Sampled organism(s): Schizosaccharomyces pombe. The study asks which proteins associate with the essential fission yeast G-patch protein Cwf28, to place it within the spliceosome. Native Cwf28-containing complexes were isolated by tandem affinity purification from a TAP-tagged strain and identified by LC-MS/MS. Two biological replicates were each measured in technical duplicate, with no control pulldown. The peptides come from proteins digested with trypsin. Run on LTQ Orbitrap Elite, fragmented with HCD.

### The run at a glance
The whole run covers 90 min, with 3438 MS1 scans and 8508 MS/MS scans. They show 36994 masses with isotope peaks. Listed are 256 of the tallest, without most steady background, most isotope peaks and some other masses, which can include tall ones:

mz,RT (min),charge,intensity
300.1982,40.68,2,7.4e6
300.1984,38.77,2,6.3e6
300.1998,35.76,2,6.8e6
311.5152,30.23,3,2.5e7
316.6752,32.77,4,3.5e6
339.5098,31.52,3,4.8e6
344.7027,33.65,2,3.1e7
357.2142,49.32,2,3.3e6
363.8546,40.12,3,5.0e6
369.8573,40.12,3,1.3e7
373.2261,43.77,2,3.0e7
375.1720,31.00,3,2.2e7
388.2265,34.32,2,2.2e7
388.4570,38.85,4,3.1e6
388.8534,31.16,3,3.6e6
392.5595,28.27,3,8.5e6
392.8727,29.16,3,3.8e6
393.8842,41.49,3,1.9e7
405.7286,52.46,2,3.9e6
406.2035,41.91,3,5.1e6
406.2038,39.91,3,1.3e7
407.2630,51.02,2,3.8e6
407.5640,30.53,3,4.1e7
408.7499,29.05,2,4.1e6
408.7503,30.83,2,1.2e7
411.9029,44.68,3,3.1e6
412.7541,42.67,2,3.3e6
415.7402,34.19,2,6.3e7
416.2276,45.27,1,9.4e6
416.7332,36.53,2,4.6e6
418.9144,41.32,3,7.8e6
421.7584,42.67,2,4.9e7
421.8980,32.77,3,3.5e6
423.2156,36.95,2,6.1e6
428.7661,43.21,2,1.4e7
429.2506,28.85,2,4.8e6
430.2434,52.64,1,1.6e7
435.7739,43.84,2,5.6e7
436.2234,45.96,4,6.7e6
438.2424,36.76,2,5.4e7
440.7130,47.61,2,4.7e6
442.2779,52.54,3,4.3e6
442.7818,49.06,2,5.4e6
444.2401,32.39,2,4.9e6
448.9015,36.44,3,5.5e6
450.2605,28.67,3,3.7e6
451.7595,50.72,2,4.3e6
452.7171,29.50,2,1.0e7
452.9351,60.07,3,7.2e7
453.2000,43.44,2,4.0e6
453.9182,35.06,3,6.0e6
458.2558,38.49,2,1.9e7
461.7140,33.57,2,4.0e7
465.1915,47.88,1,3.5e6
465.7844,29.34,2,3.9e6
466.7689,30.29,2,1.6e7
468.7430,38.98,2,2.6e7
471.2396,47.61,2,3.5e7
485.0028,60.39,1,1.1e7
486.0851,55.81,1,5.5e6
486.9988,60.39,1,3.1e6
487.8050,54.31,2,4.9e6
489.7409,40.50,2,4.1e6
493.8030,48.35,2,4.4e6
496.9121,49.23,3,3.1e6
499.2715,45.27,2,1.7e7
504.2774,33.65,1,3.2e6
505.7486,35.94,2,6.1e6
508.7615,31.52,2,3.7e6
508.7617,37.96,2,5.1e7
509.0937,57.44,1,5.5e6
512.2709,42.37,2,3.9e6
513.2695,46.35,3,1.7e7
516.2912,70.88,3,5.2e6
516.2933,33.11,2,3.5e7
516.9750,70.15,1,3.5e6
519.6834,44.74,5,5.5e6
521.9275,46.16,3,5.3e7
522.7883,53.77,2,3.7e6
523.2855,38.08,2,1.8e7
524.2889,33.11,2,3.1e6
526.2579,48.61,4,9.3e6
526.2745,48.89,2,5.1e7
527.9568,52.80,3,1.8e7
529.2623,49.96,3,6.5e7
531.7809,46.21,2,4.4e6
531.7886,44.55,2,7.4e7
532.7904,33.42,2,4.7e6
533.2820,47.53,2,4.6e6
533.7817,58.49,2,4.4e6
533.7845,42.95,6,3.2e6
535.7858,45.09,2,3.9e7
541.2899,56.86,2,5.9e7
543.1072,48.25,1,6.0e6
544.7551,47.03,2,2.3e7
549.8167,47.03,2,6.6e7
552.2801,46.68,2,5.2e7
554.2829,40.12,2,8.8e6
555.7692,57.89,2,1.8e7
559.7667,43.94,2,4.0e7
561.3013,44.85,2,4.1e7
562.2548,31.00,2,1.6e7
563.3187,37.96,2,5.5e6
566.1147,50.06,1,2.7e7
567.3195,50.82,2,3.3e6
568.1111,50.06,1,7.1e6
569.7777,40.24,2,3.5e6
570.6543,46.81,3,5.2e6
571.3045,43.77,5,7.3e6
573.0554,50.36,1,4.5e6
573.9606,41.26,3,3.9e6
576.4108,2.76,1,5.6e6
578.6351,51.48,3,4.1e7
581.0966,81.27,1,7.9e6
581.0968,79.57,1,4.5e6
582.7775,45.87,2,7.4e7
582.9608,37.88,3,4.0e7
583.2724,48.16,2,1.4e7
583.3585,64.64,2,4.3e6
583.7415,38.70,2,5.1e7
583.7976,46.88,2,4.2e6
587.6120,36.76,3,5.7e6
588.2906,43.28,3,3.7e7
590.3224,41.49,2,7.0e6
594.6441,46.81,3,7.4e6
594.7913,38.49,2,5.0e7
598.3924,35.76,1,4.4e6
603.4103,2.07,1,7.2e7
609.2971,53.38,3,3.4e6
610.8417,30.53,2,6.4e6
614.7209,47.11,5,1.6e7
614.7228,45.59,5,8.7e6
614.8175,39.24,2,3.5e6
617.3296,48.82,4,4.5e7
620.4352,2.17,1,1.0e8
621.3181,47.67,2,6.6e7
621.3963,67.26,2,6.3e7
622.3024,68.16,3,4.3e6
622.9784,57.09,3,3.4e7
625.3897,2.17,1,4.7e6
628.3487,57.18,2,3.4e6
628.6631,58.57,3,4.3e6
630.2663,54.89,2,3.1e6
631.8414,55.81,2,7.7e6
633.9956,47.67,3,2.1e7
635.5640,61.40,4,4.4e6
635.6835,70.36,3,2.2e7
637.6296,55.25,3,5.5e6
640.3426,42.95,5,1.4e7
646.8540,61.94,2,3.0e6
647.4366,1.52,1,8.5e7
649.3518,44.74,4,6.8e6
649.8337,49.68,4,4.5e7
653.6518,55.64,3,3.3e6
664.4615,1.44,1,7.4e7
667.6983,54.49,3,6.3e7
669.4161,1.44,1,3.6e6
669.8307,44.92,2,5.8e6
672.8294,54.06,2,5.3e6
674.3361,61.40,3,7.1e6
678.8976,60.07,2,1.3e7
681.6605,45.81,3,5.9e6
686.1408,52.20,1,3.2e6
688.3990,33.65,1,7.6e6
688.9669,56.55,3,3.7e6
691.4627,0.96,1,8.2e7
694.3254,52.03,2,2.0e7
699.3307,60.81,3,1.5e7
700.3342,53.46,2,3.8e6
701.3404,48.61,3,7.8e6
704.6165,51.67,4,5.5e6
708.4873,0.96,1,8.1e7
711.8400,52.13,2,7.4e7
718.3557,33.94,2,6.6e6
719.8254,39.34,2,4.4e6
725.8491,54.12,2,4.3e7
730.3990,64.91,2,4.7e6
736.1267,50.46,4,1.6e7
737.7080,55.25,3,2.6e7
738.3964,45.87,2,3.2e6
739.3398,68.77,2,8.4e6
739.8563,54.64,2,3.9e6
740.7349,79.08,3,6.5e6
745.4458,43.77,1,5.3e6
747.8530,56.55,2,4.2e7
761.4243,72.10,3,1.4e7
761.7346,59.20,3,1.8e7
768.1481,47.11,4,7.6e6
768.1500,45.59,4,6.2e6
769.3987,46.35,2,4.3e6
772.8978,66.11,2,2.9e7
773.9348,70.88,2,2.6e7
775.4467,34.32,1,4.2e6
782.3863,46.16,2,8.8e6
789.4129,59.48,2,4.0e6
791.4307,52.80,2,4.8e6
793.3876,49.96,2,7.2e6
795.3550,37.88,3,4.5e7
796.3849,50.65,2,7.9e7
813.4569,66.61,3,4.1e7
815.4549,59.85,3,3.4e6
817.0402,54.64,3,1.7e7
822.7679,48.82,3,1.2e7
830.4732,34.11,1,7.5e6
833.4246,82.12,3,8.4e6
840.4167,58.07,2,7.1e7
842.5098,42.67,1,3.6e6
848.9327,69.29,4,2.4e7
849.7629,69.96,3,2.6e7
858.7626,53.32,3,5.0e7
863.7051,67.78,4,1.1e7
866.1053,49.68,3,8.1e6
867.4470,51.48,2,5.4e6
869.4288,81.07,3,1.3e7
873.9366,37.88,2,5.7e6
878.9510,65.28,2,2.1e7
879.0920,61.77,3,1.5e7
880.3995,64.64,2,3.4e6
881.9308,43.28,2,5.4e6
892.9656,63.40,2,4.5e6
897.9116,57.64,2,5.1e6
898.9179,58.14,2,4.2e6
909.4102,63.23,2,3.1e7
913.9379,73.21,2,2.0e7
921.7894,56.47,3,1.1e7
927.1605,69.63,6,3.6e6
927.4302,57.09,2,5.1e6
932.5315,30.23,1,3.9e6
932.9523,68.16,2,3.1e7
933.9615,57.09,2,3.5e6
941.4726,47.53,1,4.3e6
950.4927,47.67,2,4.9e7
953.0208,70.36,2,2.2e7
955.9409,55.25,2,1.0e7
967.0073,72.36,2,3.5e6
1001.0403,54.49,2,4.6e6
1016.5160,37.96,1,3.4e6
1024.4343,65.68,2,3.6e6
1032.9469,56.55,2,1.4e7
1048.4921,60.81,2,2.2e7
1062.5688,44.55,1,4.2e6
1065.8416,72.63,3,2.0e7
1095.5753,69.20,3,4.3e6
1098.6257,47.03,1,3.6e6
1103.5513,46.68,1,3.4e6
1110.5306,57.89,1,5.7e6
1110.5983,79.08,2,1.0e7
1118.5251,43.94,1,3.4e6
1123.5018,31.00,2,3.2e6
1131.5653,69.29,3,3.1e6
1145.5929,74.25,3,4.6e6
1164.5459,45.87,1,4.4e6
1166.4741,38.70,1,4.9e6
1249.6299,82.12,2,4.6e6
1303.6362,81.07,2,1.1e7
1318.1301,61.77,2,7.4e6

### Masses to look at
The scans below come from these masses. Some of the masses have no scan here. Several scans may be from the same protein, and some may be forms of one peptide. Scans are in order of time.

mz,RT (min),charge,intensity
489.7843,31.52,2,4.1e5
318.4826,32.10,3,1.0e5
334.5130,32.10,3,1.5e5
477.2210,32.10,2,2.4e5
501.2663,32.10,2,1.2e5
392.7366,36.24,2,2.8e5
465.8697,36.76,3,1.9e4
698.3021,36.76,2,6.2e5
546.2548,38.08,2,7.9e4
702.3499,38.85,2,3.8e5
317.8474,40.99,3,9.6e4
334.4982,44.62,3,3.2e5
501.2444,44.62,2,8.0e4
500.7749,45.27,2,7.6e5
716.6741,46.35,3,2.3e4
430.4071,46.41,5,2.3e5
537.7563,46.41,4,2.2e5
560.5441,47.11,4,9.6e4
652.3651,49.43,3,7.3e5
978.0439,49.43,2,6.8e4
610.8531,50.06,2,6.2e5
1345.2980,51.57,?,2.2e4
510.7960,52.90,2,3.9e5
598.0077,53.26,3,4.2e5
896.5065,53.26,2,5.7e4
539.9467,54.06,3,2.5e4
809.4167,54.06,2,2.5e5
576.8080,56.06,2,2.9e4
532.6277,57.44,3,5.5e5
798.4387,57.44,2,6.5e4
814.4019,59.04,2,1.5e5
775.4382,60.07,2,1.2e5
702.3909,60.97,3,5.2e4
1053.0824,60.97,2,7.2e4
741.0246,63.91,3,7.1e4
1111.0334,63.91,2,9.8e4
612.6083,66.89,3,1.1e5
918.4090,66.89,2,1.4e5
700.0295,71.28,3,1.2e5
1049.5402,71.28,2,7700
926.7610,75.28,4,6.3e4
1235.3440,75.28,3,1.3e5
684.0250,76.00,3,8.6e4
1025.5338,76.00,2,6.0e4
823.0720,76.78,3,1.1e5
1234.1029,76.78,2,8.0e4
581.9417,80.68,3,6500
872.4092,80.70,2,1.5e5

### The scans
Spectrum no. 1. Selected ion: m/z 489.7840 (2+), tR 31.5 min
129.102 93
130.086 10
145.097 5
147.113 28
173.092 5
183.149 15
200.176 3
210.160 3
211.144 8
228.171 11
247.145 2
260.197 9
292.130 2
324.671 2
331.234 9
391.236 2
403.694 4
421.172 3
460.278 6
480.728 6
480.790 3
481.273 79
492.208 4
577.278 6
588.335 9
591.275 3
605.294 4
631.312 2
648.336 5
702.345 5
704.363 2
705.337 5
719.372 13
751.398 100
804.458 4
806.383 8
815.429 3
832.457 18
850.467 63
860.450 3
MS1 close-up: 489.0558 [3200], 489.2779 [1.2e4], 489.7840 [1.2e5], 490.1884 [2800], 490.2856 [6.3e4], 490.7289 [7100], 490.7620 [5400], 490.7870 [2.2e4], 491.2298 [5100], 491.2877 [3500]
Ranked matches:
- KVYQEALK: 99%
Ions assigned:
129.102	y1-H2O+
130.086	y1-NH3+
147.113	y1+
200.176	a2+
210.160	b2-H2O+
211.144	b2-NH3+
228.171	b2+
260.197	y2+
292.130	int. YQ
324.671	b5++
331.234	y3+
391.236	b3+
421.172	int. YQE
460.278	y4+
481.273	parent-NH3++
492.208	int. YQEA
588.335	y5+
631.312	b5-NH3+
648.336	b5+
702.345	b6-NH3+
719.372	b6+
751.398	y6+
804.458	a7+
815.429	b7-NH3+
832.457	b7+
850.467	y7+

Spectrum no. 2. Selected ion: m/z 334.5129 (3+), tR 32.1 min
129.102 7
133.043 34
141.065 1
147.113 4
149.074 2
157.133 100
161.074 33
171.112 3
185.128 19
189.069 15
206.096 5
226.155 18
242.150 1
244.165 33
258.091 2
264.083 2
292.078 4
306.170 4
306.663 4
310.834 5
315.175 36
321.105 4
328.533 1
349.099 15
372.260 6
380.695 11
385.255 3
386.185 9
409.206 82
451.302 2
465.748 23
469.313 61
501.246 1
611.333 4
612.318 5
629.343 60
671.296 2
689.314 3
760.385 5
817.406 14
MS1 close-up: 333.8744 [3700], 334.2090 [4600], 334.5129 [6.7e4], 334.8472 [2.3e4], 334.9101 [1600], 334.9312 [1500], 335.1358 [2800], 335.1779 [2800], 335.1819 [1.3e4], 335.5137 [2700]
Ranked matches:
- ALGMC[Carbamidomethyl]PKPK: 99%
Ions assigned:
129.102	y1-H2O+
133.043	imm(C(cam))
147.113	y1+
157.133	a2+
161.074	int. GM-CO
171.112	int. LG
185.128	b2+
189.069	int. GM
226.155	y2-H2O+
242.150	b3+
244.165	y2+
258.091	int. C[Carbamidomethyl]P
264.083	int. MC[Carbamidomethyl]-CO
292.078	int. MC[Carbamidomethyl]
306.663	y5-NH3++
310.834	y8+++
315.175	y5++
349.099	int. GMC[Carbamidomethyl]
372.260	y3+
380.695	y6++
386.185	int. C[Carbamidomethyl]PK
409.206	y7++
451.302	y4-H2O+
465.748	y8++
469.313	y4+
612.318	y5-NH3+
629.343	y5+
760.385	y6+
817.406	y7+

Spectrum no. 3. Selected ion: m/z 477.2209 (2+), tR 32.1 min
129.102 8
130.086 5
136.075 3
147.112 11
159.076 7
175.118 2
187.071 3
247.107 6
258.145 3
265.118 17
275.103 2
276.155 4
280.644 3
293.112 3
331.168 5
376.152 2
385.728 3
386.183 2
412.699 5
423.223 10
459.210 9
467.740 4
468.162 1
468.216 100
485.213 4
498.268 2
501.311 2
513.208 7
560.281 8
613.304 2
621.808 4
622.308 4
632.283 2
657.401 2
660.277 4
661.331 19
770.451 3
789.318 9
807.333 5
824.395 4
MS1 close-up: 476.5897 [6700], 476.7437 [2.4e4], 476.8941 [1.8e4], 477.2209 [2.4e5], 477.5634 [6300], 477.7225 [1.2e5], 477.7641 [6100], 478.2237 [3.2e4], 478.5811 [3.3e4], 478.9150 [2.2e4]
Ranked matches:
- EYTHFEK: 99%
Ions assigned:
129.102	y1-H2O+
130.086	y1-NH3+
136.075	imm(Y)
147.112	y1+
258.145	y2-H2O+
265.118	a2+
275.103	b2-H2O+
276.155	y2+
280.644	y4++
293.112	b2+
331.168	y5++
376.152	b3-H2O+
386.183	int. THF
412.699	y6++
423.223	y3+
468.216	parent-H2O++
513.208	b4-H2O+
560.281	y4+
660.277	b5-H2O+
661.331	y5+
789.318	b6-H2O+
807.333	b6+
824.395	y6+

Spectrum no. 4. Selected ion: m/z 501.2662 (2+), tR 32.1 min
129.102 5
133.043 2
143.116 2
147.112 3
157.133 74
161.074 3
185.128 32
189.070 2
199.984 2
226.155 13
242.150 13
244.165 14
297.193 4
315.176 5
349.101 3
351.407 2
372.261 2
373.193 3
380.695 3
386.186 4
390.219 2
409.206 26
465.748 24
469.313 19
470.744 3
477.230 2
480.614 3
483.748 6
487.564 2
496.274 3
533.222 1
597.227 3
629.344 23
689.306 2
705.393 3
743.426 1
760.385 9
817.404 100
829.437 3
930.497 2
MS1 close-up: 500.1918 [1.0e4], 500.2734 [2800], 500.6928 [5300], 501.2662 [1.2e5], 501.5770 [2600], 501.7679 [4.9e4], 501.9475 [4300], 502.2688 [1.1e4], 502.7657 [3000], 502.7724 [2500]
The same neutral mass as scan 2, at another charge and at about the same time. Shared peaks include scan 2's y4+, y5+, y5++, y6+, y6++, y7+, y7++ and y8++.
Ranked matches:
- ALGMC[Carbamidomethyl]PKPK: 99%
Ions assigned:
129.102	y1-H2O+
133.043	imm(C(cam))
147.112	y1+
157.133	a2+
161.074	int. GM-CO
185.128	b2+
189.070	int. GM
226.155	y2-H2O+
242.150	b3+
244.165	y2+
315.176	y5++
349.101	int. GMC[Carbamidomethyl]
372.261	y3+
373.193	b4+
380.695	y6++
386.186	int. C[Carbamidomethyl]PK
409.206	y7++
465.748	y8++
469.313	y4+
533.222	b5+
629.344	y5+
760.385	y6+
817.404	y7+
930.497	y8+

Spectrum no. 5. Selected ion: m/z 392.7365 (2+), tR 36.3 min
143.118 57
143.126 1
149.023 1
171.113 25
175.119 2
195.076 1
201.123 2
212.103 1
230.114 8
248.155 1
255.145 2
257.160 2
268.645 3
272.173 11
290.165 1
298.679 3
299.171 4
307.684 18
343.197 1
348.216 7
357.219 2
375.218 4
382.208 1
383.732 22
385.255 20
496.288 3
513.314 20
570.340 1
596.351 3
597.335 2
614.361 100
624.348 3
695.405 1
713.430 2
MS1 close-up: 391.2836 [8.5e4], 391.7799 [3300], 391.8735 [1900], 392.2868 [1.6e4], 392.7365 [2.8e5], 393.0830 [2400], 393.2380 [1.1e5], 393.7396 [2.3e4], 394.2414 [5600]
Ranked matches:
- AVTQLPR: 99%
Ions assigned:
143.118	a2+
171.113	b2+
175.119	y1+
201.123	int. VT
212.103	int. TQ-H2O
230.114	int. TQ
255.145	y2-NH3+
257.160	y4++
272.173	y2+
298.679	y5-H2O++
299.171	y5-NH3++
307.684	y5++
343.197	int. TQL
348.216	y6-H2O++
357.219	y6++
382.208	b4-H2O+
383.732	parent-H2O++
385.255	y3+
496.288	y4-NH3+
513.314	y4+
596.351	y5-H2O+
597.335	y5-NH3+
614.361	y5+
713.430	y6+

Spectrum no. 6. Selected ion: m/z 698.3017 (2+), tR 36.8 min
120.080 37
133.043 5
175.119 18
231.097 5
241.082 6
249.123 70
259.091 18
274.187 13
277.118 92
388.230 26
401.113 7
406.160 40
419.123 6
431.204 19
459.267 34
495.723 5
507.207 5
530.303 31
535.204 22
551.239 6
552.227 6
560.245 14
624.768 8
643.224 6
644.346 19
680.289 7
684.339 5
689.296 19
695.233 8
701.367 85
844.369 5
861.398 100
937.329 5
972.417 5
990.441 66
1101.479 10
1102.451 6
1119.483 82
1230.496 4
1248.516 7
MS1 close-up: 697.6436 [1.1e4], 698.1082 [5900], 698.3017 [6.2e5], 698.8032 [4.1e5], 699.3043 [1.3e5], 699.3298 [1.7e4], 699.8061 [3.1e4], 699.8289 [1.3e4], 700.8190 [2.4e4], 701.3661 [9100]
Ranked matches:
- FEEEC[Carbamidomethyl]GNAANVR: 99%
Ions assigned:
120.080	imm(F)
133.043	imm(C(cam))
175.119	y1+
231.097	int. EE-CO
241.082	int. EE-H2O
249.123	a2+
259.091	int. EE
274.187	y2+
277.118	b2+
388.230	y3+
401.113	int. EEC[Carbamidomethyl]-H2O
406.160	b3+
419.123	int. EEC[Carbamidomethyl]
431.204	y8++
459.267	y4+
495.723	y9++
507.207	a4+
530.303	y5+
535.204	b4+
551.239	y10-H2O++
560.245	y10++
624.768	y11++
644.346	y6+
684.339	y7-NH3+
689.296	parent-H2O++
695.233	b5+
701.367	y7+
844.369	y8-NH3+
861.398	y8+
937.329	b8+
990.441	y9+
1101.479	y10-H2O+
1102.451	y10-NH3+
1119.483	y10+
1248.516	y11+

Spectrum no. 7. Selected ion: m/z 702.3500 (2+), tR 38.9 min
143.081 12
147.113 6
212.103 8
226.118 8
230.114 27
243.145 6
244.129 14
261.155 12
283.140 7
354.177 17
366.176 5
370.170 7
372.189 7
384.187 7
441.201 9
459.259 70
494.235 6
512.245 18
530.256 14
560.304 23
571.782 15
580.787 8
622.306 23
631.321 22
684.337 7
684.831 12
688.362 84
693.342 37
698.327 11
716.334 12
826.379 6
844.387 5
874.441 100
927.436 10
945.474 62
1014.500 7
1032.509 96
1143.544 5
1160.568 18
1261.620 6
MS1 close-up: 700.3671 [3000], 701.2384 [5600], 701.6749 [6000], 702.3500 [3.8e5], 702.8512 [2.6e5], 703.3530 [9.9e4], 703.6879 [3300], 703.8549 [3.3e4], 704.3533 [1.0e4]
Ranked matches:
- AATQSAWGATPTNK: 99%
Ions assigned:
143.081	b2+
147.113	y1+
212.103	int. TQ-H2O
226.118	b3-H2O+
230.114	int. TQ
243.145	y2-H2O+
244.129	b3+
261.155	y2+
354.177	b4-H2O+
372.189	b4+
459.259	y4+
512.245	b6-H2O+
530.256	b6+
560.304	y5+
571.782	y11-H2O++
580.787	y11++
622.306	y12-H2O++
688.362	y7+
693.342	parent-H2O++
698.327	b7-H2O+
716.334	b7+
826.379	b9-H2O+
844.387	b9+
874.441	y8+
927.436	b10-H2O+
945.474	y9+
1014.500	y10-H2O+
1032.509	y10+
1143.544	b12+
1160.568	y11+
1261.620	y12+

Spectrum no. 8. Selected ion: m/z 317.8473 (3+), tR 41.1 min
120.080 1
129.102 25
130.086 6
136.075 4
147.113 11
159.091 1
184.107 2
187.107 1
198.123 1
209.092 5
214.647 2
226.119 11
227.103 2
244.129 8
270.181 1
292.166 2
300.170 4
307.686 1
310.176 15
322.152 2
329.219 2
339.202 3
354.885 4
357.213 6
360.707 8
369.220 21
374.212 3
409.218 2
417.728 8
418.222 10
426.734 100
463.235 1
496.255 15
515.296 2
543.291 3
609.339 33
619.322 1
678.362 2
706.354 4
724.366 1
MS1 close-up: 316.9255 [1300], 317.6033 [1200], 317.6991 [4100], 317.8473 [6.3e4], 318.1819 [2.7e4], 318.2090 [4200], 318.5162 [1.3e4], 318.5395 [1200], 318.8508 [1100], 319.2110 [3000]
Ranked matches:
- VDKLWYK: 99%
Ions assigned:
129.102	y1-H2O+
130.086	y1-NH3+
136.075	imm(Y)
147.113	y1+
159.091	imm(W)
187.107	a2+
244.129	int. DK
292.166	y2-H2O+
300.170	int. LW
310.176	y2+
357.213	int. DKL
360.707	y5-NH3++
369.220	y5++
417.728	y6-H2O++
418.222	y6-NH3++
426.734	y6++
463.235	int. LWY
496.255	y3+
543.291	int. DKLW
609.339	y4+

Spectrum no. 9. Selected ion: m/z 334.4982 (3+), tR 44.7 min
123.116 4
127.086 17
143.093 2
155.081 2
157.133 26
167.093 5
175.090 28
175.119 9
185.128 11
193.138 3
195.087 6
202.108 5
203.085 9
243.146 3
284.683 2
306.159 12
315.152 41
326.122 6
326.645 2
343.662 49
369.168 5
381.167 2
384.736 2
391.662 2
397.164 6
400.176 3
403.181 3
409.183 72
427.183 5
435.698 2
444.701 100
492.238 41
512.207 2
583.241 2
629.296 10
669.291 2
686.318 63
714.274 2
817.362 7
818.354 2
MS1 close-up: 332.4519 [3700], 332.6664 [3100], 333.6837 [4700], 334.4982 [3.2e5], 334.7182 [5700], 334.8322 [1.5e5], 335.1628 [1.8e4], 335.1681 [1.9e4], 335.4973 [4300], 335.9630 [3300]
Ranked matches:
- LAMGHWMR: 99%
Ions assigned:
157.133	a2+
167.093	int. GH-CO
175.090	int. AM-CO
175.119	y1+
185.128	b2+
195.087	int. GH
203.085	int. AM
306.159	y2+
315.152	y4++
343.662	y5++
381.167	int. GHW
397.164	int. AMGH
409.183	y6++
444.701	y7++
492.238	y3+
512.207	int. MGHW
629.296	y4+
669.291	y5-NH3+
686.318	y5+
817.362	y6+

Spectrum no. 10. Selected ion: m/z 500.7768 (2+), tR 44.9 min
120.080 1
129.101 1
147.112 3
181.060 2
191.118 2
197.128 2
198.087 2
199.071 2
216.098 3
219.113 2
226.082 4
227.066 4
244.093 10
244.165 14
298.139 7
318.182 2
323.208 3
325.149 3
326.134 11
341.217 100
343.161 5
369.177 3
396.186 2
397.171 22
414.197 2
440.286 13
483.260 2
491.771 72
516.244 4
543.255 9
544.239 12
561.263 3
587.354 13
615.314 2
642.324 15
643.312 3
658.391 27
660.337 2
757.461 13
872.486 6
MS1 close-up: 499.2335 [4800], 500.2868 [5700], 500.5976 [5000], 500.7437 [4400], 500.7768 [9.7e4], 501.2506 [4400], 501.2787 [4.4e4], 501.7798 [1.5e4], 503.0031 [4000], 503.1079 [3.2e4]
Ranked matches:
- QDVAFVPPK: 99%
Ions assigned:
120.080	imm(F)
129.101	y1-H2O+
147.112	y1+
191.118	int. AF-CO
197.128	int. VP
216.098	a2+
219.113	int. AF
226.082	b2-H2O+
227.066	b2-NH3+
244.093	b2+
244.165	y2+
318.182	int. VAF
323.208	y3-H2O+
325.149	b3-H2O+
326.134	b3-NH3+
341.217	y3+
343.161	b3+
396.186	b4-H2O+
397.171	b4-NH3+
414.197	b4+
440.286	y4+
491.771	parent-H2O++
543.255	b5-H2O+
544.239	b5-NH3+
561.263	b5+
587.354	y5+
642.324	b6-H2O+
643.312	b6-NH3+
658.391	y6+
660.337	b6+
757.461	y7+
872.486	y8+

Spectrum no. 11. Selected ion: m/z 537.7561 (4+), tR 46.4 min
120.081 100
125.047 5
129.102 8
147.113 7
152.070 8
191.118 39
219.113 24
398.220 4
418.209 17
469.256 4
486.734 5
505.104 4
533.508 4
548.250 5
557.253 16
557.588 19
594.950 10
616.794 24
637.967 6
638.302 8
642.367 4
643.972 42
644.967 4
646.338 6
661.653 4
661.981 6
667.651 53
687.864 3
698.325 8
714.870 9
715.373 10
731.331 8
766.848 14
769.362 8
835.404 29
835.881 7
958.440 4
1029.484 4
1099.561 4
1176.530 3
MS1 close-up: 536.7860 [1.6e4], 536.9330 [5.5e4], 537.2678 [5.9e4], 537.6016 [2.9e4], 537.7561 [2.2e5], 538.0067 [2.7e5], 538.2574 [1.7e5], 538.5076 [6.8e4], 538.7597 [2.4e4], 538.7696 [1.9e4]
Ranked matches:
- FAFLHANDPYHPYYQHK: 99%
Ions assigned:
120.081	imm(F)
129.102	y1-H2O+
147.113	y1+
191.118	a2+
219.113	b2+
398.220	int. FLH
418.209	y6++
469.256	int. AFLH
486.734	y7++
557.253	y13+++
557.588	y13+++ isotope
594.950	y14+++
616.794	y9++
643.972	y15+++
667.651	y16+++
731.331	y11++
766.848	y12++
835.404	y6+

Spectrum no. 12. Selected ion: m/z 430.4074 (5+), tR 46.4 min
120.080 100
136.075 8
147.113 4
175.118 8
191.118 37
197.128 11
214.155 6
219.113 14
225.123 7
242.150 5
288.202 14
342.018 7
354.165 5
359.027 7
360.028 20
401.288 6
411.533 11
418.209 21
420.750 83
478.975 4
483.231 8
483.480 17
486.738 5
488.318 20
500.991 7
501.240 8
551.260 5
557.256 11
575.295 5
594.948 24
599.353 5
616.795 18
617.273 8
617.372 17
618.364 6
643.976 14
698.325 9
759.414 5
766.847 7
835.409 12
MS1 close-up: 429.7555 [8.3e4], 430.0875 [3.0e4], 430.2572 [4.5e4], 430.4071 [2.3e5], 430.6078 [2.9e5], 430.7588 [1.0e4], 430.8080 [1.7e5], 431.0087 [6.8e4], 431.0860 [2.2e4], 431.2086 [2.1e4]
Same neutral mass as scan 11, at another charge and at about the same time. Recurring here: that scan's y6+, y6++, y7++, y9++, y12++, y13+++, y14+++ and y15+++.
Ranked matches:
- FAFLHANDPYHPYYQHK: 99%
Ions assigned:
120.080	imm(F)
136.075	imm(Y)
147.113	y1+
191.118	a2+
219.113	b2+
411.533	y9+++
418.209	y6++
486.738	y7++
557.256	y13+++
575.295	y4+
594.948	y14+++
616.795	y9++
643.976	y15+++
766.847	y12++
835.409	y6+

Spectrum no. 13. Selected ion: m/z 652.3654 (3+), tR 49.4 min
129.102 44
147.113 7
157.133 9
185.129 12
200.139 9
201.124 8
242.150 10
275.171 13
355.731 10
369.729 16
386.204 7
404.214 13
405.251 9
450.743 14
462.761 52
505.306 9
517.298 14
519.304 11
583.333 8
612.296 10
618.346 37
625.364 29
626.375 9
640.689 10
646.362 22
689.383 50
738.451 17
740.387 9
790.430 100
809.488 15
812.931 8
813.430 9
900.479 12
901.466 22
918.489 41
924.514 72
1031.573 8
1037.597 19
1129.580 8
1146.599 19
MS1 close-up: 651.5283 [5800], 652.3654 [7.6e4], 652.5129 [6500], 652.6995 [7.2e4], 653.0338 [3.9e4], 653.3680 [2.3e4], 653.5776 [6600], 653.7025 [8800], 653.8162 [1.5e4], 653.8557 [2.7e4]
Ranked matches:
- LAKPTNLADLQTATLEQK: 99%
Ions assigned:
129.102	y1-H2O+
147.113	y1+
157.133	a2+
185.129	b2+
200.139	int. AK
242.150	int. LQ
275.171	y2+
369.729	b7++
386.204	y3-H2O+
404.214	y3+
405.251	b8++
450.743	y8-H2O++
462.761	b9++
517.298	y4+
519.304	b10++
583.333	b11++
612.296	int. PTNLAD
618.346	y5+
625.364	b6+
646.362	parent-H2O+++
689.383	y6+
738.451	b7+
790.430	y7+
809.488	b8+
812.931	y15-H2O++
813.430	y15-H2O++ isotope
900.479	y8-H2O+
901.466	y8-NH3+
918.489	y8+
924.514	b9+
1031.573	y9+
1037.597	b10+
1129.580	y10-NH3+
1146.599	y10+

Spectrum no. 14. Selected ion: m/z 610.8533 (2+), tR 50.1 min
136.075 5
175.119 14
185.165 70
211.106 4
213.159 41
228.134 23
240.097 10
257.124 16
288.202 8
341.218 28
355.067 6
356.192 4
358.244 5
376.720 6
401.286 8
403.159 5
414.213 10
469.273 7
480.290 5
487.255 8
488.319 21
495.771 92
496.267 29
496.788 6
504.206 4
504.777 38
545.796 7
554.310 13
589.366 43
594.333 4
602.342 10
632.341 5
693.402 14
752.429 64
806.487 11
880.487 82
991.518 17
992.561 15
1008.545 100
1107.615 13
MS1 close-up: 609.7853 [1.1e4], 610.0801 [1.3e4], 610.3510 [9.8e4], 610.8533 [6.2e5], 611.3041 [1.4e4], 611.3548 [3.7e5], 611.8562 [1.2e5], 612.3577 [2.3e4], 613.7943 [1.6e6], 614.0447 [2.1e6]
Ranked matches:
- IVQQYTSLIR: 99%
Ions assigned:
136.075	imm(Y)
175.119	y1+
185.165	a2+
213.159	b2+
257.124	int. QQ
288.202	y2+
341.218	b3+
356.192	int. VQQ
376.720	y6++
401.286	y3+
469.273	b4+
488.319	y4+
495.771	y8-H2O++
496.267	y8-NH3++
504.777	y8++
545.796	y9-NH3++
554.310	y9++
589.366	y5+
602.342	parent-NH3++
632.341	b5+
752.429	y6+
880.487	y7+
991.518	y8-NH3+
1008.545	y8+
1107.615	y9+
Another precursor seems to contribute: INWIVNPVHK [z=2] - b2+ 228.134, b3+ 414.213, y4+ 480.290, y5+ 594.333, y6+ 693.402, y7+ 806.487, y8+ 992.561

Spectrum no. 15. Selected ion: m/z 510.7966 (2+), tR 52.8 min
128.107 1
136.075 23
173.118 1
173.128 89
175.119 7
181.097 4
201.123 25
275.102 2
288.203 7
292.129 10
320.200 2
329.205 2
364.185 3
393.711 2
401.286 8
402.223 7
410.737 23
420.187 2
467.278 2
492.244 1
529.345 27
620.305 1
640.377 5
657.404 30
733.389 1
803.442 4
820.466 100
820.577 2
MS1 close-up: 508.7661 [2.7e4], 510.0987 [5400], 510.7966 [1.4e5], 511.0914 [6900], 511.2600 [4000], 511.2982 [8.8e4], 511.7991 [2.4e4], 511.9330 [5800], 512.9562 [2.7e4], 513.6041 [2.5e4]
Ranked matches:
- SIYQQLLR: 99%
Ions assigned:
136.075	imm(Y)
173.128	a2+
175.119	y1+
201.123	b2+
288.203	y2+
292.129	int. YQ
329.205	y5++
364.185	b3+
401.286	y3+
402.223	y6-NH3++
410.737	y6++
420.187	int. YQQ
467.278	y7++
492.244	b4+
529.345	y4+
620.305	b5+
640.377	y5-NH3+
657.404	y5+
733.389	b6+
803.442	y6-NH3+
820.466	y6+

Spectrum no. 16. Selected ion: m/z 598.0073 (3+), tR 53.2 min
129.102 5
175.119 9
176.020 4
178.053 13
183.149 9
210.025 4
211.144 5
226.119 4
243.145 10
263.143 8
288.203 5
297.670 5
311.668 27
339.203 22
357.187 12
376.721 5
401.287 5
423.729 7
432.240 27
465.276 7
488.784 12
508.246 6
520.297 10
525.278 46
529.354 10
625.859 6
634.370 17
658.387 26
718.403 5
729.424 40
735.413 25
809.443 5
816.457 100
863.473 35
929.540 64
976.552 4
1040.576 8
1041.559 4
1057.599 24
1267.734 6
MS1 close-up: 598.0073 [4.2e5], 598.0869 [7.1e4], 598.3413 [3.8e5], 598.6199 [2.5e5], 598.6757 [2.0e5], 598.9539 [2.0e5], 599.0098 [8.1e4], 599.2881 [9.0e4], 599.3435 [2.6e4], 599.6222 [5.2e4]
Ranked matches:
- NKNPAPIQISAEQLLR: 99%
Ions assigned:
175.119	y1+
183.149	int. PI-CO
211.144	int. PI
226.119	b2-NH3+
243.145	b2+
263.143	b5++
288.203	y2+
311.668	b6++
339.203	int. PIQ
357.187	b3+
401.287	y3+
423.729	b8-NH3++
432.240	b8++
465.276	y8++
488.784	b9++
508.246	b5-NH3+
520.297	y9-H2O++
525.278	b5+
625.859	y11-NH3++
634.370	y11++
658.387	y5+
729.424	y6+
735.413	b7+
809.443	b15++
816.457	y7+
863.473	b8+
929.540	y8+
976.552	b9+
1040.576	y9-NH3+
1057.599	y9+
1267.734	y11+

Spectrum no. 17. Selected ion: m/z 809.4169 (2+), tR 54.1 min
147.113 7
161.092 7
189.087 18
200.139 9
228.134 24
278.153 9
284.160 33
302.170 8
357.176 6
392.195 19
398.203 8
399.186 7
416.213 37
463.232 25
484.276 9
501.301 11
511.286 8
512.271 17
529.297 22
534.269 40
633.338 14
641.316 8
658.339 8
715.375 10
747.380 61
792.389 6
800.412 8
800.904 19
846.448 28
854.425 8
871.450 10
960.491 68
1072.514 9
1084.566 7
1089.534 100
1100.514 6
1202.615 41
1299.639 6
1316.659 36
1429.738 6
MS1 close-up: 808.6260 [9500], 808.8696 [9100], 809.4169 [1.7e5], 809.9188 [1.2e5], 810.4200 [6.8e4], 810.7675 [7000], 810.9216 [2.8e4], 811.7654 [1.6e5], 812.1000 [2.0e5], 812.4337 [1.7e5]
Ranked matches:
- STLNLENVNVAANMK: 99%
Ions assigned:
147.113	y1+
161.092	a2+
189.087	b2+
200.139	int. LN-CO
228.134	int. LN
278.153	y2+
284.160	b3-H2O+
302.170	b3+
357.176	int. NLE
392.195	y3+
398.203	b4-H2O+
399.186	b4-NH3+
416.213	b4+
463.232	y4+
501.301	a5+
511.286	b5-H2O+
512.271	b5-NH3+
529.297	b5+
534.269	y5+
633.338	y6+
641.316	b6-NH3+
658.339	b6+
715.375	y13++
747.380	y7+
800.412	parent-H2O++
800.904	parent-NH3++
846.448	y8+
854.425	b8-NH3+
871.450	b8+
960.491	y9+
1072.514	y10-NH3+
1084.566	b10+
1089.534	y10+
1202.615	y11+
1299.639	y12-NH3+
1316.659	y12+
1429.738	y13+

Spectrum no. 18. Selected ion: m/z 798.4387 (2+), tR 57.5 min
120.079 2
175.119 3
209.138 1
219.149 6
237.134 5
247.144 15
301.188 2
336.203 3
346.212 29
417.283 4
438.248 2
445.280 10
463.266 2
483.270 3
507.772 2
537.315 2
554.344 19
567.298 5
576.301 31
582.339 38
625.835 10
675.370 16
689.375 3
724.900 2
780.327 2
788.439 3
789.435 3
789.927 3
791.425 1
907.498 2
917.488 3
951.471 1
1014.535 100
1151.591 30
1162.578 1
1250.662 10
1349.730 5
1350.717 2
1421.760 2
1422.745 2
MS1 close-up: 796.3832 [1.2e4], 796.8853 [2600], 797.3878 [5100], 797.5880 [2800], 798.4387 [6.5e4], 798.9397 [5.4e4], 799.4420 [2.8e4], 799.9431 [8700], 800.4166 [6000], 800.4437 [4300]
Ranked matches:
- FVVVHPEVTNWLR: 99%
Ions assigned:
120.079	imm(F)
175.119	y1+
209.138	int. VH-CO
219.149	a2+
237.134	int. VH
247.144	b2+
336.203	int. VVH
346.212	b3+
417.283	a4+
445.280	b4+
507.772	y8++
554.344	a5+
567.298	y9-H2O++
576.301	y9++
582.339	b5+
625.835	y10++
675.370	y11++
689.375	y5+
724.900	y12++
788.439	y6+
789.435	parent-H2O++
789.927	parent-NH3++
907.498	b8+
917.488	y7+
1014.535	y8+
1151.591	y9+
1250.662	y10+
1349.730	y11+
1421.760	b12+

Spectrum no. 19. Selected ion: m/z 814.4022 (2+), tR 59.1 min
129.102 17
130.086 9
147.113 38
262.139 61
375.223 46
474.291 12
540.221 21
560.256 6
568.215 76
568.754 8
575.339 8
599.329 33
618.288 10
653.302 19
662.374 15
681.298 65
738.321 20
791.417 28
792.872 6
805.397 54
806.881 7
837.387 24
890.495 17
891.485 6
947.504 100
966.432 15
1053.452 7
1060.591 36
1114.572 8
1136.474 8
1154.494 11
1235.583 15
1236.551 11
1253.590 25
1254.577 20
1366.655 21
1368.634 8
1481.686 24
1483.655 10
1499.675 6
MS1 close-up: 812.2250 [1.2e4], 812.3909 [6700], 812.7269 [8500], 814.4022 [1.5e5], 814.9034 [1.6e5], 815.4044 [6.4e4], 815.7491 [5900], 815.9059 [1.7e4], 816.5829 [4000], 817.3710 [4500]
Ranked matches:
- [Gln->pyro-Glu]-QFGDHLGVESTVLDK: 99%
Ions assigned:
129.102	y1-H2O+
130.086	y1-NH3+
147.113	y1+
262.139	y2+
375.223	y3+
474.291	y4+
540.221	a5+
568.215	b5+
568.754	b11-H2O++
575.339	y5+
599.329	y11++
618.288	b12-H2O++
653.302	a6+
662.374	y6+
681.298	b6+
738.321	b7+
791.417	y7+
805.397	parent-H2O++
837.387	b8+
947.504	y9+
966.432	b9+
1053.452	b10+
1060.591	y10+
1235.583	b12-H2O+
1236.551	b12-NH3+
1253.590	b12+
1366.655	b13+
1481.686	b14+

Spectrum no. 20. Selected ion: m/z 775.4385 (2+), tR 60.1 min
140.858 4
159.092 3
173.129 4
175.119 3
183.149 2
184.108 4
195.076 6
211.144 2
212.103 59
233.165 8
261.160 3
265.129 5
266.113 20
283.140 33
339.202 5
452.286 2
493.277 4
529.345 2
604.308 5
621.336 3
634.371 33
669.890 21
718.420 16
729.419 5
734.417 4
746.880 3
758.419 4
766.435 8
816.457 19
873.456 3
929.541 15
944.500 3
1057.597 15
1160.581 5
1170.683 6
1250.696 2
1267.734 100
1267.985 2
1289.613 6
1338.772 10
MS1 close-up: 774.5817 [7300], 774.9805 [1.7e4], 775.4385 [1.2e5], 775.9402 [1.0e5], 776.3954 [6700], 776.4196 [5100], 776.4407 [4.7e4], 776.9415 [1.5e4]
Against scan 16, this peptide measures about 242.14 Da lighter. Shared peaks include that scan's y1+, y6+, y7+, y8+, y9+, y11+ and y11++. Shifted by that mass: that scan's b5+ to 283.140 (b3+ here), b7+ to 493.277 (b5+ here), b8+ to 621.336 (b6+ here), b9+ to 734.417 (b7+ here).
Ranked matches:
- NPAPIQISAEQLLR: 99%
Ions assigned:
175.119	y1+
183.149	int. PI-CO
184.108	a2+
195.076	b2-NH3+
211.144	int. PI
212.103	b2+
265.129	b3-H2O+
266.113	b3-NH3+
283.140	b3+
339.202	int. PIQ
452.286	int. PIQI
493.277	b5+
529.345	y4+
604.308	b6-NH3+
621.336	b6+
634.371	y11++
669.890	y12++
718.420	y13++
729.419	y6+
734.417	b7+
766.435	parent-H2O++
816.457	y7+
929.541	y8+
1057.597	y9+
1170.683	y10+
1267.734	y11+
1338.772	y12+

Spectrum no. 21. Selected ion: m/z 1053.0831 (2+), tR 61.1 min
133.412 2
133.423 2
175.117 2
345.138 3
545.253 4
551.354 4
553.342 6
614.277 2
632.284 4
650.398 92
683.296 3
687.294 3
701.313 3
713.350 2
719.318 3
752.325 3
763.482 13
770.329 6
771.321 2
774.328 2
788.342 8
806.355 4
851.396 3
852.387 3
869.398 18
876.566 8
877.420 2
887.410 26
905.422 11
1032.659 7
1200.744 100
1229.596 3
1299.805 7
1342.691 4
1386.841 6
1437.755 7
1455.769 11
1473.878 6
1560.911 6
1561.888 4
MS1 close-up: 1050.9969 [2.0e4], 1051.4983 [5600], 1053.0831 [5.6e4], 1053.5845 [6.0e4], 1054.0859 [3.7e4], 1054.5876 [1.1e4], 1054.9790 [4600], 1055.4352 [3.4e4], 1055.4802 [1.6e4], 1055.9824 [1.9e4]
Ranked matches:
- SITDQSSSVPAGVILPPPAIR: 99%
Ions assigned:
175.117	y1+
345.138	int. TDQ
545.253	b5+
551.354	int. PAGVIL
553.342	y5+
614.277	b6-H2O+
632.284	b6+
650.398	y6+
701.313	b7-H2O+
719.318	b7+
763.482	y7+
788.342	b8-H2O+
806.355	b8+
876.566	y8+
877.420	a9+
887.410	b9-H2O+
905.422	b9+
1032.659	y10+
1200.744	y12+
1229.596	b13+
1299.805	y13+
1342.691	b14+
1386.841	y14+
1437.755	b15-H2O+
1455.769	b15+
1473.878	y15+
1560.911	y16+

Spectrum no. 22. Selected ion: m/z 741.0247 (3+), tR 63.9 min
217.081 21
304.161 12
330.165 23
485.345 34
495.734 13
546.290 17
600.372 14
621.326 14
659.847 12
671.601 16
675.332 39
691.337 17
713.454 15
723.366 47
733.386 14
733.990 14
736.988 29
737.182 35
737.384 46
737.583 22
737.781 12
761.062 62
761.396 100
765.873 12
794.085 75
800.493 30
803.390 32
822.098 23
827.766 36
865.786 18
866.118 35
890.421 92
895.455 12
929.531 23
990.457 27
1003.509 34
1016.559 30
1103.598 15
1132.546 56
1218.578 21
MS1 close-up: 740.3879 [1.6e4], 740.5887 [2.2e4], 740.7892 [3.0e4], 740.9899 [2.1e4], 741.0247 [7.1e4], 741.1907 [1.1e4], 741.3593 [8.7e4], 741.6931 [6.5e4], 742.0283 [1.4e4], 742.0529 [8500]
Ranked matches:
- TDLFDVQNGVEISQEEIER: 99%
Ions assigned:
217.081	b2+
304.161	y2+
330.165	b3+
546.290	y4+
675.332	y5+
691.337	b6+
765.873	y13++
803.390	y6+
890.421	y7+
990.457	b9+
1003.509	y8+
1132.546	y9+
1218.578	b11+

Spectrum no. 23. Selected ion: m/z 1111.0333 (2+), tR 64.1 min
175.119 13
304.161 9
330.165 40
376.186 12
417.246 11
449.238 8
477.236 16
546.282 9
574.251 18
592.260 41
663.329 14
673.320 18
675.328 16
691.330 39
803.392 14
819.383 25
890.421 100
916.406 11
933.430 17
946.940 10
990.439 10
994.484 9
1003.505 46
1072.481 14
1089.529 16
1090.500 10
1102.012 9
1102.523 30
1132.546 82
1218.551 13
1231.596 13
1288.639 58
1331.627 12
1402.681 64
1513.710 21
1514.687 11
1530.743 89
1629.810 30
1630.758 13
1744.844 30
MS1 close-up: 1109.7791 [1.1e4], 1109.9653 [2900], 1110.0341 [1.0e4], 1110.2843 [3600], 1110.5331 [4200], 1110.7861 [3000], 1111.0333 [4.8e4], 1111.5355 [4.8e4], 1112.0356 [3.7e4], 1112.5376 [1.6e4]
The same neutral mass as scan 22, at another charge and at about the same time. The peaks in common include scan 22's b11+, y2+, y4+, y5+, y6+, y7+, y8+ and y9+.
Ranked matches:
- TDLFDVQNGVEISQEEIER: 99%
Ions assigned:
175.119	y1+
304.161	y2+
330.165	b3+
376.186	int. DLF
417.246	y3+
449.238	a4+
477.236	b4+
546.282	y4+
574.251	b5-H2O+
592.260	b5+
663.329	a6+
673.320	b6-H2O+
675.328	y5+
691.330	b6+
803.392	y6+
819.383	b7+
890.421	y7+
916.406	b8-NH3+
933.430	b8+
990.439	b9+
994.484	y17-NH3++
1003.505	y8+
1072.481	b10-NH3+
1089.529	b10+
1102.012	parent-H2O++
1102.523	parent-NH3++
1132.546	y9+
1218.551	b11+
1231.596	y10+
1288.639	y11+
1331.627	b12+
1402.681	y12+
1513.710	y13-NH3+
1530.743	y13+
1629.810	y14+
1744.844	y15+

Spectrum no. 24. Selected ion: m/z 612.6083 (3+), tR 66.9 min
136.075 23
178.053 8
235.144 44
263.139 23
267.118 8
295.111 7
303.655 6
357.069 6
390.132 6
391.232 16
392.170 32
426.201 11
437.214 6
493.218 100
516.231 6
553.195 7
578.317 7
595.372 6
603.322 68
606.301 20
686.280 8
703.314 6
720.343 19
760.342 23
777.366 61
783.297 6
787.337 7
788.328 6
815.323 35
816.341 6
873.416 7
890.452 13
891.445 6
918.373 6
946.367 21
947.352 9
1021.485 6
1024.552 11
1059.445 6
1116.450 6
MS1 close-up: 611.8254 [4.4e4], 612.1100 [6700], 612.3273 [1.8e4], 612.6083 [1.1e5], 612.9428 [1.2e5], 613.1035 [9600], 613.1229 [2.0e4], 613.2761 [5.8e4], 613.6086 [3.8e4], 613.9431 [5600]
Ranked matches:
- YVYMEEMLGNITGC[Carbamidomethyl]R: 99%
Ions assigned:
136.075	imm(Y)
235.144	a2+
263.139	b2+
267.118	int. YM-CO
295.111	int. YM
303.655	y5++
390.132	int. MEE
392.170	y3+
426.201	b3+
437.214	y8-NH3++
493.218	y4+
553.195	int. YMEE
606.301	y5+
686.280	b5+
703.314	y6-NH3+
720.343	y6+
760.342	y7-NH3+
777.366	y7+
787.337	y13++
815.323	b6+
873.416	y8-NH3+
890.452	y8+
918.373	a7+
946.367	b7+
1021.485	y9+
1059.445	b8+

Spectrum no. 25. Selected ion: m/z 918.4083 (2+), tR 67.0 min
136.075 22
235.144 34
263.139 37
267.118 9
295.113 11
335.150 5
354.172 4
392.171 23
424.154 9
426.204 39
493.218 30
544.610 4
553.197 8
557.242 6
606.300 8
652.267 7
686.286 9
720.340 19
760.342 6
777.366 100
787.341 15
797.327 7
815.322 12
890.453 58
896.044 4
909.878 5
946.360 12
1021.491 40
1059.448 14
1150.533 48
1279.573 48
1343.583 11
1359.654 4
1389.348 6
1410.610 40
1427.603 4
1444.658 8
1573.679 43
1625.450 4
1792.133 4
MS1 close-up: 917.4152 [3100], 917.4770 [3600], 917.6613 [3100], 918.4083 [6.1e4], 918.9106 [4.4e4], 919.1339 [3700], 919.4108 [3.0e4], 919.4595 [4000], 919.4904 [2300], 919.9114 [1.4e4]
The same neutral mass as scan 24, at another charge and at about the same time. The peaks in common include scan 24's y3+, y4+, y5+, y6+, y7+, y8+, y9+ and y13++.
Ranked matches:
- YVYMEEMLGNITGC[Carbamidomethyl]R: 99%
Ions assigned:
136.075	imm(Y)
235.144	a2+
263.139	b2+
267.118	int. YM-CO
295.113	int. YM
335.150	y2+
392.171	y3+
424.154	int. YME
426.204	b3+
493.218	y4+
553.197	int. YMEE
557.242	b4+
606.300	y5+
686.286	b5+
720.340	y6+
760.342	y7-NH3+
777.366	y7+
787.341	y13++
797.327	b6-H2O+
815.322	b6+
890.453	y8+
946.360	b7+
1021.491	y9+
1059.448	b8+
1150.533	y10+
1279.573	y11+
1343.583	b11+
1410.610	y12+
1427.603	b12-NH3+
1444.658	b12+
1573.679	y13+

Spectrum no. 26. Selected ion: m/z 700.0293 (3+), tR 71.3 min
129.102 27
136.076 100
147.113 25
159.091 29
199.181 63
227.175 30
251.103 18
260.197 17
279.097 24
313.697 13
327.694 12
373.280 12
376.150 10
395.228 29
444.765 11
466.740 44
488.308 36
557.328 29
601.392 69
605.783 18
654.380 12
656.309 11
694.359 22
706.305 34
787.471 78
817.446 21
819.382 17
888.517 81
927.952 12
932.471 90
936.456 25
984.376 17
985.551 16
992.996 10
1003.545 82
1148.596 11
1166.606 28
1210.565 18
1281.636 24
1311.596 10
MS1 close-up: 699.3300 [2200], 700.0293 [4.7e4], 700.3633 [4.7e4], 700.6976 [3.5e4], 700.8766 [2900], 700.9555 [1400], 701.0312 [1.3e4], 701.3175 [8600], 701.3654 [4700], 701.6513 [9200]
Ranked matches:
- LLKDSPYDYDTWLDLLK: 99%
Ions assigned:
129.102	y1-H2O+
136.076	imm(Y)
147.113	y1+
159.091	imm(W)
199.181	a2+
227.175	b2+
251.103	int. YD-CO
260.197	y2+
279.097	int. YD
327.694	b6++
373.280	y3+
376.150	int. PYD
444.765	y7++
466.740	b8++
488.308	y4+
557.328	b5+
601.392	y5+
605.783	b10++
654.380	b6+
656.309	b11++
694.359	parent-NH3+++
787.471	y6+
817.446	b7+
888.517	y7+
927.952	y15-NH3++
932.471	b8+
936.456	y15++
992.996	y16++
1003.545	y8+
1148.596	y9-H2O+
1166.606	y9+
1210.565	b10+
1281.636	y10+

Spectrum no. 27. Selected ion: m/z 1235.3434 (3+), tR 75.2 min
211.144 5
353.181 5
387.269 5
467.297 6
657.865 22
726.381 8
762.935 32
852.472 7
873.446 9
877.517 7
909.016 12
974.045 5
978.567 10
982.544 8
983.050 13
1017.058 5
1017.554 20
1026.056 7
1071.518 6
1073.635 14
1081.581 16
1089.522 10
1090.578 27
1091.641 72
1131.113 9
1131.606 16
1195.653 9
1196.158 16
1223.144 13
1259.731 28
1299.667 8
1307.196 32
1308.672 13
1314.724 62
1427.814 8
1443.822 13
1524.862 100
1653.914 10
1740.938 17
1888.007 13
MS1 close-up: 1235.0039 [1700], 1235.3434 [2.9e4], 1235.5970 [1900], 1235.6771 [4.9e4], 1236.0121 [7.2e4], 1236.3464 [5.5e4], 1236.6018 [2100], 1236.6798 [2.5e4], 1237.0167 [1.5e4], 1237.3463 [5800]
Ranked matches:
- PIQKPIEATIPAPSPYLFSEPLPSISSLDLDVLR: 90%
Ions assigned:
211.144	b2+
353.181	int. PAPS
387.269	y3+
467.297	b4+
657.865	y12++
762.935	y14++
852.472	b16++
877.517	b8+
909.016	b17++
974.045	b18-NH3++
978.567	b9+
982.544	b18++
983.050	b18++ isotope
1017.058	b19-H2O++
1017.554	y9+
1026.056	b19++
1073.635	b10-H2O+
1081.581	b20-H2O++
1090.578	b20++
1091.641	b10+
1131.113	y20++
1131.606	y20++ isotope
1195.653	b22++
1196.158	b22++ isotope
1223.144	y22++
1259.731	b12+
1307.196	y24++
1314.724	y12+
1427.814	y13+
1443.822	b14+
1524.862	y14+
1653.914	y15+
1740.938	y16+
1888.007	y17+

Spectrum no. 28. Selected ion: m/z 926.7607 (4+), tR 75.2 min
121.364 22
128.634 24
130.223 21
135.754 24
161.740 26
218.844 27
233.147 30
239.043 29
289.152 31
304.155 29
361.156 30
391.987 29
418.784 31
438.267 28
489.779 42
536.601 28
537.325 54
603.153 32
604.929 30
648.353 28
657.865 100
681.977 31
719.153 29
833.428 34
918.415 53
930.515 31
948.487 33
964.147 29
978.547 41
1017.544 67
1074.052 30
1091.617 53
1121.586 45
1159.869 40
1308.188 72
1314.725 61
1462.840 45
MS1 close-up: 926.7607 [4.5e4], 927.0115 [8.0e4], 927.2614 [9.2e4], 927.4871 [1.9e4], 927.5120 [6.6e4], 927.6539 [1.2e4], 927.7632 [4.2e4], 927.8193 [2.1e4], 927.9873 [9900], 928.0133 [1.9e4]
The same neutral mass as scan 27, in a different charge state and at about the same time. Shared peaks include that scan's b9+, b10+, y9+, y12+ and y12++.
Ranked matches:
- PIQKPIEATIPAPSPYLFSEPLPSISSLDLDVLR: 60%
- none of these: 40%
Ions assigned:
489.779	b9++
537.325	b10-H2O++
657.865	y12++
930.515	y8+
978.547	b9+
1017.544	y9+
1074.052	y19-NH3++
1091.617	b10+
1314.725	y12+

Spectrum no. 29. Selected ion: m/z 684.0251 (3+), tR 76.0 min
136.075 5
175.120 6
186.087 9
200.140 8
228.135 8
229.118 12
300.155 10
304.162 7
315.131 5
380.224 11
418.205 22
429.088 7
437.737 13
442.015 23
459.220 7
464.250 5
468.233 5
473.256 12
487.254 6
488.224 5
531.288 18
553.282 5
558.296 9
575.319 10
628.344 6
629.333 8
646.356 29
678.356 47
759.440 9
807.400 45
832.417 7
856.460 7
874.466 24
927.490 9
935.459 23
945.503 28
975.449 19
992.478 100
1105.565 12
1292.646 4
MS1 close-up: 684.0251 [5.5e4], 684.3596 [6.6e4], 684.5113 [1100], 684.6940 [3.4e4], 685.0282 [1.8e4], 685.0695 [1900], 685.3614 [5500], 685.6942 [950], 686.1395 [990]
Ranked matches:
- QVYLAAIDALGQEFLNER: 99%
Ions assigned:
136.075	imm(Y)
175.120	y1+
186.087	int. GQ
200.140	a2+
228.135	b2+
229.118	int. ID
300.155	int. AID
304.162	y2+
315.131	int. GQE
418.205	y3+
468.233	y7++
487.254	b4-NH3+
531.288	y4+
553.282	y9++
558.296	b5-NH3+
575.319	b5+
628.344	b6-H2O+
629.333	b6-NH3+
646.356	b6+
678.356	y5+
759.440	b7+
807.400	y6+
856.460	b8-H2O+
874.466	b8+
927.490	b9-H2O+
935.459	y7+
945.503	b9+
975.449	y8-NH3+
992.478	y8+
1105.565	y9+

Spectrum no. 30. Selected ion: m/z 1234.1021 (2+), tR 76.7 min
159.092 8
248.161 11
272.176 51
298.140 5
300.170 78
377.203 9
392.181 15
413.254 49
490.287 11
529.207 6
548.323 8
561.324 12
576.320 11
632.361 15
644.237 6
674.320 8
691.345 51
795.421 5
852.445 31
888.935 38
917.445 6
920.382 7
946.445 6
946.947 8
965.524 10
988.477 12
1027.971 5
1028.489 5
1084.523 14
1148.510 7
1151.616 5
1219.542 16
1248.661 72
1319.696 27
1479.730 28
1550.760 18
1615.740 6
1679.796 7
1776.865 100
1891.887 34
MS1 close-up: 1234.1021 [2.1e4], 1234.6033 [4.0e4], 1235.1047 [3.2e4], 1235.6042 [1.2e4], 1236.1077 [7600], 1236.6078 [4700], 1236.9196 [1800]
Ranked matches:
- WILYDPEAC[Carbamidomethyl]APWLGYAALETK: 99%
Ions assigned:
159.092	imm(W)
248.161	y2+
272.176	a2+
298.140	int. PEA
300.170	b2+
377.203	y3+
392.181	int. LYD
413.254	b3+
490.287	y4+
529.207	int. PEAC[Carbamidomethyl]A
548.323	a4+
561.324	y5+
576.320	b4+
632.361	y6+
691.345	b5+
795.421	y7+
852.445	y8+
888.935	y16++
917.445	b7+
946.445	y17++
946.947	y17++ isotope
965.524	y9+
988.477	b8+
1027.971	y18++
1084.523	y19++
1148.510	b9+
1151.616	y10+
1219.542	b10+
1248.661	y11+
1319.696	y12+
1479.730	y13+
1550.760	y14+
1679.796	y15+
1776.865	y16+
1891.887	y17+

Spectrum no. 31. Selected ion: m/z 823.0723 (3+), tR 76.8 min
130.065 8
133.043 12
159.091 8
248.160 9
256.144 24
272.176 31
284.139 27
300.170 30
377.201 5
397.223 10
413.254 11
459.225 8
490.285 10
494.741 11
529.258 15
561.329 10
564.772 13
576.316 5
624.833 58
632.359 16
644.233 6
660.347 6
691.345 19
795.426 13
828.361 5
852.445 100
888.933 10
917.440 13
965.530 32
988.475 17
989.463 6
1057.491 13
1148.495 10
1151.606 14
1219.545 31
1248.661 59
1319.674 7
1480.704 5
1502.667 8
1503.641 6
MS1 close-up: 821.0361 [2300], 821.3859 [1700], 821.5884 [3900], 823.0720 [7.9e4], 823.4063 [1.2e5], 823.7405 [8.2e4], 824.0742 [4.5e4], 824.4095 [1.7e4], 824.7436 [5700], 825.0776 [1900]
The same neutral mass as scan 30, in a different charge state and at about the same time. Recurring here: that scan's y5+, y6+, y7+, y8+, y9+, y10+, y11+ and y16++.
Ranked matches:
- WILYDPEAC[Carbamidomethyl]APWLGYAALETK: 99%
Ions assigned:
133.043	imm(C(cam))
159.091	imm(W)
248.160	y2+
256.144	int. PW-CO
272.176	a2+
284.139	int. PW
300.170	b2+
377.201	y3+
397.223	int. PWL
413.254	b3+
490.285	y4+
561.329	y5+
576.316	b4+
624.833	y11++
632.359	y6+
660.347	y12++
691.345	b5+
795.426	y7+
852.445	y8+
888.933	y16++
917.440	b7+
965.530	y9+
988.475	b8+
1148.495	b9+
1151.606	y10+
1219.545	b10+
1248.661	y11+
1502.667	b12+

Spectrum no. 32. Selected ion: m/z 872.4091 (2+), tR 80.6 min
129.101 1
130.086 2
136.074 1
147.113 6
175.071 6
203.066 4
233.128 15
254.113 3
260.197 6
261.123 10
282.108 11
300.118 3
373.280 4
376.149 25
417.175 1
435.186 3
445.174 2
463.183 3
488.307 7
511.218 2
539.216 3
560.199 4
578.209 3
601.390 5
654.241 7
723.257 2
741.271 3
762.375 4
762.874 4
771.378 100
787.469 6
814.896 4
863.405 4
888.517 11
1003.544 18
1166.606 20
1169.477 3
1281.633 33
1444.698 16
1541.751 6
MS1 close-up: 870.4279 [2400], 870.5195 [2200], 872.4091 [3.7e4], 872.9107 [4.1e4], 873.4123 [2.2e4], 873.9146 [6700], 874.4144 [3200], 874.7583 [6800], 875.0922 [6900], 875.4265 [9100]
Against scan 26, the neutral mass is about 354.26 Da lighter. The peaks in common include scan 26's y3+, y4+, y5+, y6+, y7+, y8+, y9+ and y10+. Moved by the same mass: that scan's b5+ to 203.066 (b2+ here), b6+ to 300.118 (b3+ here), b7+ to 463.183 (b4+ here), b8+ to 578.209 (b5+ here).
Ranked matches:
- DSPYDYDTWLDLLK: 99%
Ions assigned:
129.101	y1-H2O+
130.086	y1-NH3+
136.074	imm(Y)
147.113	y1+
175.071	a2+
203.066	b2+
233.128	int. PY-CO
260.197	y2+
261.123	int. PY
282.108	b3-H2O+
300.118	b3+
373.280	y3+
376.149	int. PYD
435.186	a4+
445.174	b4-H2O+
463.183	b4+
488.307	y4+
539.216	int. PYDY
560.199	b5-H2O+
578.209	b5+
601.390	y5+
654.241	int. PYDYD
723.257	b6-H2O+
741.271	b6+
762.375	y12-H2O++
762.874	y12-H2O++ isotope
771.378	y12++
787.469	y6+
814.896	y13++
863.405	parent-H2O++
888.517	y7+
1003.544	y8+
1166.606	y9+
1281.633	y10+
1444.698	y11+
1541.751	y12+

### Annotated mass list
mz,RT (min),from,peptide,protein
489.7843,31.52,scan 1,KVYQEALK,cwf4
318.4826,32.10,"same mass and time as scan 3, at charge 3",EYTHFEK,cwf4
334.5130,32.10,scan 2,ALGMC[Carbamidomethyl]PKPK,cwf4
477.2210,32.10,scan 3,EYTHFEK,cwf4
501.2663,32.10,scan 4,ALGMC[Carbamidomethyl]PKPK,cwf4
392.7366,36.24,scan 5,AVTQLPR,cwf4
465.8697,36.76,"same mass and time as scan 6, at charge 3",FEEEC[Carbamidomethyl]GNAANVR,cwf4
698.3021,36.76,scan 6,FEEEC[Carbamidomethyl]GNAANVR,cwf4
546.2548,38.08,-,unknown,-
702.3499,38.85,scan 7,AATQSAWGATPTNK,sap114
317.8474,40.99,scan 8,VDKLWYK,cwf4
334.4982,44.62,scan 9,LAMGHWMR,cwf4
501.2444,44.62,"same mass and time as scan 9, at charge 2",LAMGHWMR,cwf4
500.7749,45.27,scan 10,QDVAFVPPK,cwf4
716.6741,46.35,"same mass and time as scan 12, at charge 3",FAFLHANDPYHPYYQHK,sap114
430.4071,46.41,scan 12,FAFLHANDPYHPYYQHK,sap114
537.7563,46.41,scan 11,FAFLHANDPYHPYYQHK,sap114
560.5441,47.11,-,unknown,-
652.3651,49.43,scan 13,LAKPTNLADLQTATLEQK,sap114
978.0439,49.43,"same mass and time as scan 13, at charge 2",LAKPTNLADLQTATLEQK,sap114
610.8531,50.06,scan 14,IVQQYTSLIR,sap114
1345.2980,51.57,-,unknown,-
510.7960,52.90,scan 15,SIYQQLLR,cwf4
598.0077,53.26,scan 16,NKNPAPIQISAEQLLR,cwf4
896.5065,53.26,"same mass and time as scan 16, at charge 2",NKNPAPIQISAEQLLR,cwf4
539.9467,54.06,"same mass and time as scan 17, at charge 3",STLNLENVNVAANMK,sap114
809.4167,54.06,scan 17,STLNLENVNVAANMK,sap114
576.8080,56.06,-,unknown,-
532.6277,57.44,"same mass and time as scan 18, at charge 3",FVVVHPEVTNWLR,cwf4
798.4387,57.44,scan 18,FVVVHPEVTNWLR,cwf4
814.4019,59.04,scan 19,[Gln->pyro-Glu]-QFGDHLGVESTVLDK,cwf4
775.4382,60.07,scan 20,NPAPIQISAEQLLR,cwf4
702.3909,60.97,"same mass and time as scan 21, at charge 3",SITDQSSSVPAGVILPPPAIR,sap114
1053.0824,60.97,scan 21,SITDQSSSVPAGVILPPPAIR,sap114
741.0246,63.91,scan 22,TDLFDVQNGVEISQEEIER,sap114
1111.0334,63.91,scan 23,TDLFDVQNGVEISQEEIER,sap114
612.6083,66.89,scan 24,YVYMEEMLGNITGC[Carbamidomethyl]R,cwf4
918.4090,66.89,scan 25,YVYMEEMLGNITGC[Carbamidomethyl]R,cwf4
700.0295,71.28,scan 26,LLKDSPYDYDTWLDLLK,cwf4
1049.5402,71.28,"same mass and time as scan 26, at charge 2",LLKDSPYDYDTWLDLLK,cwf4
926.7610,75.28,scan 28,PIQKPIEATIPAPSPYLFSEPLPSISSLDLDVLR (uncertain),"sap114, if the peptide is right"
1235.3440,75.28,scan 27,PIQKPIEATIPAPSPYLFSEPLPSISSLDLDVLR,sap114
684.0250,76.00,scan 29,QVYLAAIDALGQEFLNER,cwf4
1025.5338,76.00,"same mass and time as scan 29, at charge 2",QVYLAAIDALGQEFLNER,cwf4
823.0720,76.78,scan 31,WILYDPEAC[Carbamidomethyl]APWLGYAALETK,cwf4
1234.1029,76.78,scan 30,WILYDPEAC[Carbamidomethyl]APWLGYAALETK,cwf4
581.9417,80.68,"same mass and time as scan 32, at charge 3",DSPYDYDTWLDLLK,cwf4
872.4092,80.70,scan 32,DSPYDYDTWLDLLK,cwf4

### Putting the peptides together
- Scans 1, 2, 3, 4, 5, 6, 8, 9, 10, 15, 16, 18, 19, 20, 24, 25, 26, 29, 30, 31 and 32: 18 peptides of Pre-mRNA-splicing factor cwf4 (cwf4, P87312). These scans cover residues 10-25, 31-39, 68-75, 130-158, 197-209, 213-242, 282-303, 311-327, 384-391, 427-435, 460-480 and 525-532 of its 674 residues.
- Scans 7, 11, 12, 13, 14, 17, 21, 22, 23 and 27: 8 peptides of Pre-mRNA-splicing factor sap114 (sap114, O13900). These scans cover residues 22-42, 73-89, 116-149, 192-201, 278-295, 423-437, 444-462 and 466-479 of its 481 residues. Scan 28 may belong here too.